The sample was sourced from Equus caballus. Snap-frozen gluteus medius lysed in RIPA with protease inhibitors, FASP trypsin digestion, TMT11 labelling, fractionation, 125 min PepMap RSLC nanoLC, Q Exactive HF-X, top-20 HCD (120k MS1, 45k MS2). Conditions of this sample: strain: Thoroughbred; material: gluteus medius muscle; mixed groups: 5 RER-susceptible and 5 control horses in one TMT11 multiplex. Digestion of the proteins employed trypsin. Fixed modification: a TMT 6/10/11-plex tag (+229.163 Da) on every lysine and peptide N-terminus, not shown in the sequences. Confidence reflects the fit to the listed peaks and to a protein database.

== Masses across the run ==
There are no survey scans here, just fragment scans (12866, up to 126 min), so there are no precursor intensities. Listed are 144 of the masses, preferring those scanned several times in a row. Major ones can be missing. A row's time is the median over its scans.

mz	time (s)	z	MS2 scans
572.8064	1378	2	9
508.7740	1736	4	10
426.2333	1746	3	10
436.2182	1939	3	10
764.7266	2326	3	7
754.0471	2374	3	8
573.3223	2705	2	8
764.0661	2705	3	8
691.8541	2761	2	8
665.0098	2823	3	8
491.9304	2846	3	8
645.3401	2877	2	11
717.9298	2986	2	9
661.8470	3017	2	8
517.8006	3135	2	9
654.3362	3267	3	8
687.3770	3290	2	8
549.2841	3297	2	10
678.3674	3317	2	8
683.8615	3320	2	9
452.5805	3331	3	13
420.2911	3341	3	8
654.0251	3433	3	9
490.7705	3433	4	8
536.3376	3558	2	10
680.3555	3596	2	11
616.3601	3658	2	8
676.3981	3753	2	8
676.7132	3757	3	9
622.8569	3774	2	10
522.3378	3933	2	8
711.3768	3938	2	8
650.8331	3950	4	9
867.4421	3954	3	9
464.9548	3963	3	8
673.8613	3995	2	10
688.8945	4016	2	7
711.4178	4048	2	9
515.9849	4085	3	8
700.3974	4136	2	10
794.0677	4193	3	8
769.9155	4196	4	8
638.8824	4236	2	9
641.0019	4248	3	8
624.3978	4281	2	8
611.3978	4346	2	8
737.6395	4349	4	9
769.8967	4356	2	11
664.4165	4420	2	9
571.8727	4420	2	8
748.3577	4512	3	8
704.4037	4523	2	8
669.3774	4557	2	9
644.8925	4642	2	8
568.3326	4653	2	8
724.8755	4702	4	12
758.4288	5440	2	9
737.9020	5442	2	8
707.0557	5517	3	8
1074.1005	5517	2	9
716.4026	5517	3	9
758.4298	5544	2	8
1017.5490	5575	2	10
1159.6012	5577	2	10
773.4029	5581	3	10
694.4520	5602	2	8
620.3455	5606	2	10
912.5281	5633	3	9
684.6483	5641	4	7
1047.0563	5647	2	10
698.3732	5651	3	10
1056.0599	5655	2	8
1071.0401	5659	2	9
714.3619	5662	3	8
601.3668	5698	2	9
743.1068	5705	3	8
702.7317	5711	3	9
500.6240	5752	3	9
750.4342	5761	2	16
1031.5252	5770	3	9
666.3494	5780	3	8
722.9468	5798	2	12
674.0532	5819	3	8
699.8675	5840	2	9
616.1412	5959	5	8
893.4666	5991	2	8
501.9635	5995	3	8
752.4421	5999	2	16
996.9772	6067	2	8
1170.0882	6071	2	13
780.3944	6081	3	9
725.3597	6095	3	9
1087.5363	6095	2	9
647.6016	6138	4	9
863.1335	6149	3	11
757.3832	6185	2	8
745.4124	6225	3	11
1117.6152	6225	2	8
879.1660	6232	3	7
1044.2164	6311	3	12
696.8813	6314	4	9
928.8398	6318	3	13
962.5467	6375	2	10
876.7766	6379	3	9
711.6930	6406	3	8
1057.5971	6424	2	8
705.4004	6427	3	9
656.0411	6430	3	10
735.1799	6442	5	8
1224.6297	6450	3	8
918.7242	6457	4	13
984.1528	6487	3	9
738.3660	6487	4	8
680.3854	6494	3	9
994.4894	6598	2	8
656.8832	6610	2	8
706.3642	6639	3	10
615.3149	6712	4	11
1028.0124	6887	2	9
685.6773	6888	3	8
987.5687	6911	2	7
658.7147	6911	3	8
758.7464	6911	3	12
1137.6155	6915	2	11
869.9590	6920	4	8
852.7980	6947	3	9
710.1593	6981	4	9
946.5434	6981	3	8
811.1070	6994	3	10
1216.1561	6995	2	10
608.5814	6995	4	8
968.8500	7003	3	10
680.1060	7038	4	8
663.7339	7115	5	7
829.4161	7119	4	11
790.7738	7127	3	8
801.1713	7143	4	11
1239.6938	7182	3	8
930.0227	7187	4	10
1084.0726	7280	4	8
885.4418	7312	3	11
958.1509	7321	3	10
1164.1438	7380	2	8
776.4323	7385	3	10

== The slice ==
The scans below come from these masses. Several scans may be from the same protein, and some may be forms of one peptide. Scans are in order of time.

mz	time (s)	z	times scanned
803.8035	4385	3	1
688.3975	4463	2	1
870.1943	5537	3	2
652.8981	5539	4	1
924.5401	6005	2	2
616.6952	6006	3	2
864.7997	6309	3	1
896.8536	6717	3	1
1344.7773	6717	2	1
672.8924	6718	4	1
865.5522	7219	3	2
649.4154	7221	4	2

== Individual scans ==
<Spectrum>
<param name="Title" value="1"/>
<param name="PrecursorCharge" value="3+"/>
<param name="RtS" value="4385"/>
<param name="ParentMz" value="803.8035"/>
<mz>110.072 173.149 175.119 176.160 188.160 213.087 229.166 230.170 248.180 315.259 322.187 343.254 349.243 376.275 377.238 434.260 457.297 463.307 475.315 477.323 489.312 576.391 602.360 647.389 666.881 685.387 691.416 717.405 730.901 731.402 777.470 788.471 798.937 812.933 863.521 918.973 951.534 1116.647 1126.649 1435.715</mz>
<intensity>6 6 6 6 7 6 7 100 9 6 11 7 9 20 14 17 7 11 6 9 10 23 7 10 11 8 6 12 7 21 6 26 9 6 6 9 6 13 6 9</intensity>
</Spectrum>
Peak identities:
y(1) +K 376.275
y(2) +T 477.323
y(3) +V 576.391
y(5) +SN 777.470
y(8) +PEI 1116.647
b(1) +F 377.238
b(2) +G 434.260
b(5) +PPG 685.387
b(9) 2+ 647.389
a(1) 349.243
cleaved tag 230.170
Peptide call: FGPPGPPGKPEISNVTK
Probability: 0.99
Next best: -
Protein: Titin (TTN, A0A5F5PKC5)

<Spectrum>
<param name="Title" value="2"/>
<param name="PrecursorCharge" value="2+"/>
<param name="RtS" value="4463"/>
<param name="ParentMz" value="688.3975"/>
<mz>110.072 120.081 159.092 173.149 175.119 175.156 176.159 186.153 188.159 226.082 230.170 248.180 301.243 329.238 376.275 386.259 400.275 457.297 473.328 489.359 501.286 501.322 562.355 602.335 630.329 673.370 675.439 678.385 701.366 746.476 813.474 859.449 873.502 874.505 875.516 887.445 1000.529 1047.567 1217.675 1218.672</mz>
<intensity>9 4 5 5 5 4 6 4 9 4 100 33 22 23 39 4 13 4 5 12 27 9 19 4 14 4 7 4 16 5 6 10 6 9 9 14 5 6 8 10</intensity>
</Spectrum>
Peak identities:
y(1) +K 376.275
y(2) +I 489.359
y(3) +W 675.439
y(4) +A 746.476
y(5) +E 875.516
y(7) +GD 1047.567
b(1) +V 329.238
b(2) +G 386.259
b(3) +D 501.286
b(4) +E 630.329
b(5) +A 701.366
b(6) +W 887.445
b(7) +I 1000.529
a(1) 301.243
a(4) 602.335
a(5) 673.370
a(6) 859.449
immonium W 159.092
cleaved tag 230.170
Peptide call: VGDEAWIK
Probability: 0.99
Next best: -
Protein: Titin (TTN, A0A5F5PKC5)

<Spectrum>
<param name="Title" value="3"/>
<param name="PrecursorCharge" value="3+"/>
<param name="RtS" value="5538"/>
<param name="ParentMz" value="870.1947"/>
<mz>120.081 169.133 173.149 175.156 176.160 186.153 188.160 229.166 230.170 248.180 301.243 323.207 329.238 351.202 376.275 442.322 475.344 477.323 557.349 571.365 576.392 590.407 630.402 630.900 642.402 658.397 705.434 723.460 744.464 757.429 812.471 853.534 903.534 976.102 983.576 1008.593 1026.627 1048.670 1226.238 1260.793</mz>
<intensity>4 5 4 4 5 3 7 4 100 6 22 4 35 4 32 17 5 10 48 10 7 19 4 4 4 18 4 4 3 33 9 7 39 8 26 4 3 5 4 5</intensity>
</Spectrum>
Peak identities:
y(1) +K 376.275
y(2) +T 477.323
y(3) +I 590.407
y(4) +D 705.434
y(6) +PT 903.534
y(7) +K 1260.793
y(7) 2+ 630.900
y(9) 2+ +NL 744.464
y(14) 2+ 976.102
y(15) 2+ +T 1026.627
b(1) +V 329.238
b(2) +L 442.322
b(3) +D 557.349
b(4) +T 658.397
b(6) +PG 812.471
b(8) +PV 1008.593
b(12) 2+ 853.534
a(1) 301.243
a(4) 630.402
internal-PGPV 351.202
cleaved tag 230.170
Peptide call: VLDTPGPVLNLKPTDITK
Probability: 0.99
Next best: -
Protein: Titin (TTN, A0A5F5PKC5)

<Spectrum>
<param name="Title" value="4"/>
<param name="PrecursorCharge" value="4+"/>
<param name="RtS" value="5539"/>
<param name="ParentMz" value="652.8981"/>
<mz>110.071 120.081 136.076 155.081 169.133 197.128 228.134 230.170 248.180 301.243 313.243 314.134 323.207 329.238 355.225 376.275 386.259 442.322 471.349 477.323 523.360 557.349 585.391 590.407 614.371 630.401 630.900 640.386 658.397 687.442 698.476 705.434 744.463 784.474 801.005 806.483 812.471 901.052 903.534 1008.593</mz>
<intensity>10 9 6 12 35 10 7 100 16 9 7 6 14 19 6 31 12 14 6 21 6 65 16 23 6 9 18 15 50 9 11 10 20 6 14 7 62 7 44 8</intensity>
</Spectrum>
The same neutral mass as scan 3, at another charge and at about the same time. Shared peaks include that scan's b(8), y(1), y(2), y(3), y(4), y(6), y(7) 2+ and y(9) 2+.
Peak identities:
y(1) +K 376.275
y(2) +T 477.323
y(3) +I 590.407
y(4) +D 705.434
y(5) +T 806.483
y(6) +P 903.534
y(7) 2+ +K 630.900
y(8) 2+ +L 687.442
y(9) 2+ +N 744.463
y(10) 2+ +L 801.005
b(1) +V 329.238
b(2) +L 442.322
b(3) +D 557.349
b(4) +T 658.397
b(6) +PG 812.471
b(8) +PV 1008.593
b(4)-H2O 640.386
a(1) 301.243
a(4) 630.401
a(6) 784.474
internal-PG 155.081
internal-PV-CO 169.133
internal-PV 197.128
internal-LN 228.134
internal-DTP 314.134
internal-LK 471.349
internal-NLK 585.391
internal-LNLK 698.476
cleaved tag 230.170
Peptide call: VLDTPGPVLNLKPTDITK
Probability: 0.99
Next best: -
Protein: Titin (TTN, A0A5F5PKC5)

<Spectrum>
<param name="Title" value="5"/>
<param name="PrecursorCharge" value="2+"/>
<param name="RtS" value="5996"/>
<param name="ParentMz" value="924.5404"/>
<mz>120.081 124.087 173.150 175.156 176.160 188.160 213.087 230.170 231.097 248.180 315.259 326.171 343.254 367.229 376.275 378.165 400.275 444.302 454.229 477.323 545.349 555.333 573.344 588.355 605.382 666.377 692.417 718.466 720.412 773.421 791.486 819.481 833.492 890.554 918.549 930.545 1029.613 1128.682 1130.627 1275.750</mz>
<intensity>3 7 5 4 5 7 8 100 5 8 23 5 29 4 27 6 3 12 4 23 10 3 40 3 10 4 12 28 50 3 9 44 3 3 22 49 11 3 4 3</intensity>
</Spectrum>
Peak identities:
y(1) +K 376.275
y(2) +T 477.323
y(3) +Q 605.382
y(4) +L 718.466
y(5) +D 833.492
y(6) +P 930.545
y(7) +V 1029.613
y(8) +V 1128.682
y(9) +F 1275.750
b(1) +I 343.254
b(2) +T 444.302
b(3) +E 573.344
b(4) +F 720.412
b(5) +V 819.481
b(6) +V 918.549
b(8) +PD 1130.627
y(3)-NH3 588.355
b(3)-H2O 555.333
a(1) 315.259
a(3) 545.349
a(4) 692.417
a(5) 791.486
a(6) 890.554
internal-PD 213.087
internal-TE 231.097
internal-PDL 326.171
internal-TEF 378.165
internal-PDLQ 454.229
immonium F 120.081
cleaved tag 230.170
Peptide call: ITEFVVPDLQTK
Probability: 0.99
Next best: -
Protein: Titin (TTN, A0A5F5PKC5)

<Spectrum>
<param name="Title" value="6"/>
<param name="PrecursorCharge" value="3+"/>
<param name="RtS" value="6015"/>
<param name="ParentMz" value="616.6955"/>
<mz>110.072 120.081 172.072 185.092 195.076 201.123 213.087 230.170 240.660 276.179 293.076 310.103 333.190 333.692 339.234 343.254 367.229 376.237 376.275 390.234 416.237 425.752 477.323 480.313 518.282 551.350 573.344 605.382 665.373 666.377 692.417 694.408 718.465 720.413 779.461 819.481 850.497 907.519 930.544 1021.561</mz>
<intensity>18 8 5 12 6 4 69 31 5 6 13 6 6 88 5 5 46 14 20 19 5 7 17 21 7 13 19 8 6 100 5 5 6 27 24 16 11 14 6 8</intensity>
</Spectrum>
Same neutral mass as scan 5, in a different charge state and at about the same time. The peaks in common include that scan's b(3), b(4), b(5), y(1), y(2), y(3), y(4) and y(6).
Peak identities:
y(1) +K 376.275
y(2) +T 477.323
y(3) +Q 605.382
y(4) +L 718.465
y(6) +PD 930.544
b(1) +I 343.254
b(3) +TE 573.344
b(4) +F 720.413
b(5) +V 819.481
a(4) 692.417
immonium F 120.081
cleaved tag 230.170
Peptide call: ITEFVVPDLQTK
Probability: 0.99
Next best: -
Protein: Titin (TTN, A0A5F5PKC5)

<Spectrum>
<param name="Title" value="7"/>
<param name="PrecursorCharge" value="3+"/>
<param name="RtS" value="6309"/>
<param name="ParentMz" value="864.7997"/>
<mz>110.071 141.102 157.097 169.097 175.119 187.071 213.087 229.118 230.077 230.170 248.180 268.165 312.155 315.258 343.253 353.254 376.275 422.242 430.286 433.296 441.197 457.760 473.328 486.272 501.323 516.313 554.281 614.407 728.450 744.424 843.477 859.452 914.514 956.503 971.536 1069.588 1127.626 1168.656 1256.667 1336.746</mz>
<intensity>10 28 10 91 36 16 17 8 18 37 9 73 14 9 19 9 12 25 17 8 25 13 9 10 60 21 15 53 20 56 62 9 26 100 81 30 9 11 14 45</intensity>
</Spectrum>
Peak identities:
y(1) +R 175.119
y(4) +IVE 516.313
y(6) +VE 744.424
y(7) +D 859.452
y(8) +P 956.503
y(9) +I 1069.588
y(10) +V 1168.656
y(12) +PA 1336.746
b(1) +I 343.253
b(2) +S 430.286
b(3) +A 501.323
b(4) +I 614.407
b(5) +N 728.450
b(6) +D 843.477
b(7) +A 914.514
b(8) +G 971.536
b(10) +VG 1127.626
b(11) +E 1256.667
a(1) 315.258
a(3) 473.328
internal-PA-CO 141.102
internal-GV 157.097
internal-PA 169.097
internal-DA 187.071
internal-PD 213.087
internal-VE 229.118
internal-ND 230.077
internal-PAV 268.165
internal-PDV 312.155
internal-PDVE 441.197
internal-PDVEI 554.281
cleaved tag 230.170
Peptide call: ISAINDAGVGEPAVIPDVEIVER
Probability: 0.99
Next best: -
Protein: Titin (TTN, A0A5F5PKC5)

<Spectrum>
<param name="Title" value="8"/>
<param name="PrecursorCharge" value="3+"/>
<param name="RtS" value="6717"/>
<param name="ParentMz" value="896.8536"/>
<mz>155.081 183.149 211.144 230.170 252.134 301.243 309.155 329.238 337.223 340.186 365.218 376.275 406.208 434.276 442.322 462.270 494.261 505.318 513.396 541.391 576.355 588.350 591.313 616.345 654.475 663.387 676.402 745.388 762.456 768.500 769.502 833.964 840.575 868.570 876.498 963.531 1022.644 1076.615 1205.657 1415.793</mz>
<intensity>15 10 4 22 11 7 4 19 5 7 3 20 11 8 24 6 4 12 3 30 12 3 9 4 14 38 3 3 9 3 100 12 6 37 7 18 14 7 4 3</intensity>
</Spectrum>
Peak identities:
y(1) +K 376.275
y(2) +E 505.318
y(3) +A 576.355
y(4) +S 663.387
y(5) +V 762.456
y(6) +N 876.498
y(7) +S 963.531
y(8) +I 1076.615
y(9) +E 1205.657
y(11) +PI 1415.793
y(14) 2+ +PPG 833.964
b(1) +V 329.238
b(2) +I 442.322
b(3) +V 541.391
b(4) +L 654.475
b(5) +D 769.502
b(6) +V 868.570
b(8) +PG 1022.644
a(1) 301.243
a(3) 513.396
a(6) 840.575
internal-PG 155.081
internal-PI-CO 183.149
internal-PI 211.144
internal-PGP 252.134
internal-GPPG 309.155
internal-PIE 340.186
internal-PGPI 365.218
internal-PGPPG 406.208
internal-PPGPI 462.270
internal-PGPIE 494.261
internal-PPGPIE 591.313
cleaved tag 230.170
Peptide call: VIVLDVPGPPGPIEISNVSAEK
Probability: 0.99
Next best: -
Protein: Titin (TTN, A0A5F5PKC5)

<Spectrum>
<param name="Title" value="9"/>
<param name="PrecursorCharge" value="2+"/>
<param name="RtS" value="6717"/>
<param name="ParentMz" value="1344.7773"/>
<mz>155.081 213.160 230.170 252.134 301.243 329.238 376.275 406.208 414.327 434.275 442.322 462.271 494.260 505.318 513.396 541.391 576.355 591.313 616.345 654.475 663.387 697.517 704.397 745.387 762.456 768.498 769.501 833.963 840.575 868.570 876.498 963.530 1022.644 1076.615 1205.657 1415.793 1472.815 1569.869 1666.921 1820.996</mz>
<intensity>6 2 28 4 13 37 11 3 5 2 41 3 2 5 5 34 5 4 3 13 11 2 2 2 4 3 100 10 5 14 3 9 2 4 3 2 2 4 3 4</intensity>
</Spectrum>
The same neutral mass as scan 8, at another charge and at about the same time. Shared peaks include that scan's y(4), y(5), y(6), y(7), y(8), y(9), y(11) and y(14) 2+.
Peak identities:
y(1) +K 376.275
y(2) +E 505.318
y(3) +A 576.355
y(4) +S 663.387
y(5) +V 762.456
y(6) +N 876.498
y(7) +S 963.530
y(8) +I 1076.615
y(9) +E 1205.657
y(11) +PI 1415.793
y(12) +G 1472.815
y(13) +P 1569.869
y(14) +P 1666.921
y(14) 2+ 833.963
y(16) +PG 1820.996
b(1) +V 329.238
b(2) +I 442.322
b(3) +V 541.391
b(4) +L 654.475
b(5) +D 769.501
b(6) +V 868.570
b(8) +PG 1022.644
a(1) 301.243
a(2) 414.327
a(3) 513.396
a(6) 840.575
internal-PG 155.081
internal-IV 213.160
internal-PGP 252.134
internal-PGPPG 406.208
internal-PPGPI 462.271
internal-PGPIE 494.260
internal-PPGPIE 591.313
cleaved tag 230.170
Peptide call: VIVLDVPGPPGPIEISNVSAEK
Probability: 0.99
Next best: -
Protein: Titin (TTN, A0A5F5PKC5)

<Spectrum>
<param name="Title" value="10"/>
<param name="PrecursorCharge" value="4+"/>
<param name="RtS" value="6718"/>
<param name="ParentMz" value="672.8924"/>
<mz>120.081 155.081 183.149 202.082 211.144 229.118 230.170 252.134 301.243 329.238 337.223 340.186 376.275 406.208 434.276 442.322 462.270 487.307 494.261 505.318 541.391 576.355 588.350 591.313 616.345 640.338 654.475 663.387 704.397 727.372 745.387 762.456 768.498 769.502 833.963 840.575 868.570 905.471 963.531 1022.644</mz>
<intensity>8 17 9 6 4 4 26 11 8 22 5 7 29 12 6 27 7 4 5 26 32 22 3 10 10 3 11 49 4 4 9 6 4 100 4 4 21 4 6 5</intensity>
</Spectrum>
The same neutral mass as scan 9, at another charge and at about the same time. The peaks in common include scan 9's b(8), y(1), y(2), y(3), y(4), y(5), y(7) and y(14) 2+.
Peak identities:
y(1) +K 376.275
y(2) +E 505.318
y(3) +A 576.355
y(4) +S 663.387
y(5) +V 762.456
y(7) +SN 963.531
y(14) 2+ 833.963
b(1) +V 329.238
b(2) +I 442.322
b(3) +V 541.391
b(4) +L 654.475
b(5) +D 769.502
b(6) +V 868.570
b(8) +PG 1022.644
y(2)-H2O 487.307
a(1) 301.243
a(6) 840.575
internal-PG 155.081
internal-PI-CO 183.149
internal-SN 202.082
internal-PI 211.144
internal-LD 229.118
internal-PGP 252.134
internal-PIE 340.186
internal-PGPPG 406.208
internal-PPGPI 462.270
internal-PGPIE 494.261
internal-PPGPIE 591.313
cleaved tag 230.170
Peptide call: VIVLDVPGPPGPIEISNVSAEK
Probability: 0.99
Next best: -
Protein: Titin (TTN, A0A5F5PKC5)

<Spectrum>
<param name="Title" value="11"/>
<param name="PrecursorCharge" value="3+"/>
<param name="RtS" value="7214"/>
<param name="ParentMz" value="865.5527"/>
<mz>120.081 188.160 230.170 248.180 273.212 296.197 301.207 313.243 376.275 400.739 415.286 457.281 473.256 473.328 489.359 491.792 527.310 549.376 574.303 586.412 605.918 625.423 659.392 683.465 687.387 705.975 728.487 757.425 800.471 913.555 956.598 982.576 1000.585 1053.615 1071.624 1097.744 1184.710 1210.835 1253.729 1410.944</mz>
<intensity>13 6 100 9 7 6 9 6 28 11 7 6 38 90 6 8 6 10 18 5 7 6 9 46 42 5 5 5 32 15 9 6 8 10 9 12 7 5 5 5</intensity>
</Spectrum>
Peak identities:
y(1) +K 376.275
y(2) +P 473.328
y(3) +L 586.412
y(4) +P 683.465
y(6) +GK 1097.744
y(6) 2+ 549.376
y(7) +L 1210.835
y(7) 2+ 605.918
y(9) +SI 1410.944
y(9) 2+ 705.975
b(1) +A 301.207
b(3) +GD 473.256
b(4) +T 574.303
b(5) +I 687.387
b(6) +I 800.471
b(7) +L 913.555
b(8) +S 1000.585
b(9) +A 1071.624
b(10) +I 1184.710
b(15) 2+ 956.598
b(8)-H2O 982.576
b(9)-H2O 1053.615
b(11)-H2O 1253.729
a(1) 273.212
a(5) 659.392
internal-GK 415.286
internal-LGKP 625.423
cleaved tag 230.170
Peptide call: AGDTIILSAISILGKPLPK
Probability: 0.99
Next best: -
Protein: Titin (TTN, A0A5F5PKC5)

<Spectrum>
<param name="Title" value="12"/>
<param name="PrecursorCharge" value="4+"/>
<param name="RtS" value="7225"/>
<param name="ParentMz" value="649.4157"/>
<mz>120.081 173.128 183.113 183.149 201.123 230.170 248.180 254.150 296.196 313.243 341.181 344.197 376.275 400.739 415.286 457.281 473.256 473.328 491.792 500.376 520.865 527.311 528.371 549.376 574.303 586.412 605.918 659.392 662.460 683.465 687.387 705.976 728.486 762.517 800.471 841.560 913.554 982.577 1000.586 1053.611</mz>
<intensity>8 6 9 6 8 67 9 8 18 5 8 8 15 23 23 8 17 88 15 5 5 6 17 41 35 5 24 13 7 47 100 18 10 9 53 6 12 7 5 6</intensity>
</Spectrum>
The same neutral mass as scan 11, in a different charge state and at about the same time. The peaks in common include scan 11's b(8), y(1), y(2), y(3), y(4), y(6) 2+, y(7) 2+ and y(9) 2+.
Peak identities:
y(1) +K 376.275
y(2) +P 473.328
y(3) +L 586.412
y(4) +P 683.465
y(5) 2+ +K 520.865
y(6) 2+ +G 549.376
y(7) 2+ +L 605.918
y(8) 2+ +I 662.460
y(9) 2+ +S 705.976
y(10) 2+ +I 762.517
y(12) 2+ +SA 841.560
b(3) +AGD 473.256
b(4) +T 574.303
b(5) +I 687.387
b(6) +I 800.471
b(7) +L 913.554
b(8) +S 1000.586
b(8)-H2O 982.577
b(9)-H2O 1053.611
a(5) 659.392
internal-LS-CO 173.128
internal-LS-H2O 183.113
internal-LS 201.123
internal-GK 415.286
internal-LGK 528.371
cleaved tag 230.170
Peptide call: AGDTIILSAISILGKPLPK
Probability: 0.99
Next best: -
Protein: Titin (TTN, A0A5F5PKC5)

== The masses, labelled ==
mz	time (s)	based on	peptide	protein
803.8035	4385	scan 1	FGPPGPPGKPEISNVTK	TTN
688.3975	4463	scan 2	VGDEAWIK	TTN
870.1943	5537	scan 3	VLDTPGPVLNLKPTDITK	TTN
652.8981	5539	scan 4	VLDTPGPVLNLKPTDITK	TTN
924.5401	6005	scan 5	ITEFVVPDLQTK	TTN
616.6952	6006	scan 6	ITEFVVPDLQTK	TTN
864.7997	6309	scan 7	ISAINDAGVGEPAVIPDVEIVER	TTN
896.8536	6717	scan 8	VIVLDVPGPPGPIEISNVSAEK	TTN
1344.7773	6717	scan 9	VIVLDVPGPPGPIEISNVSAEK	TTN
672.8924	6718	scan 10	VIVLDVPGPPGPIEISNVSAEK	TTN
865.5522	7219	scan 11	AGDTIILSAISILGKPLPK	TTN
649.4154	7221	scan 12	AGDTIILSAISILGKPLPK	TTN

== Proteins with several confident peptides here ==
- Scans 1, 2, 3, 4, 5, 6, 7, 8, 9, 10, 11 and 12: 7 peptides of Titin (TTN, A0A5F5PKC5). These scans cover residues 21282-21300, 21357-21378, 21459-21475, 21604-21611, 21620-21631, 21638-21660 and 21754-21771 of its 34359 residues.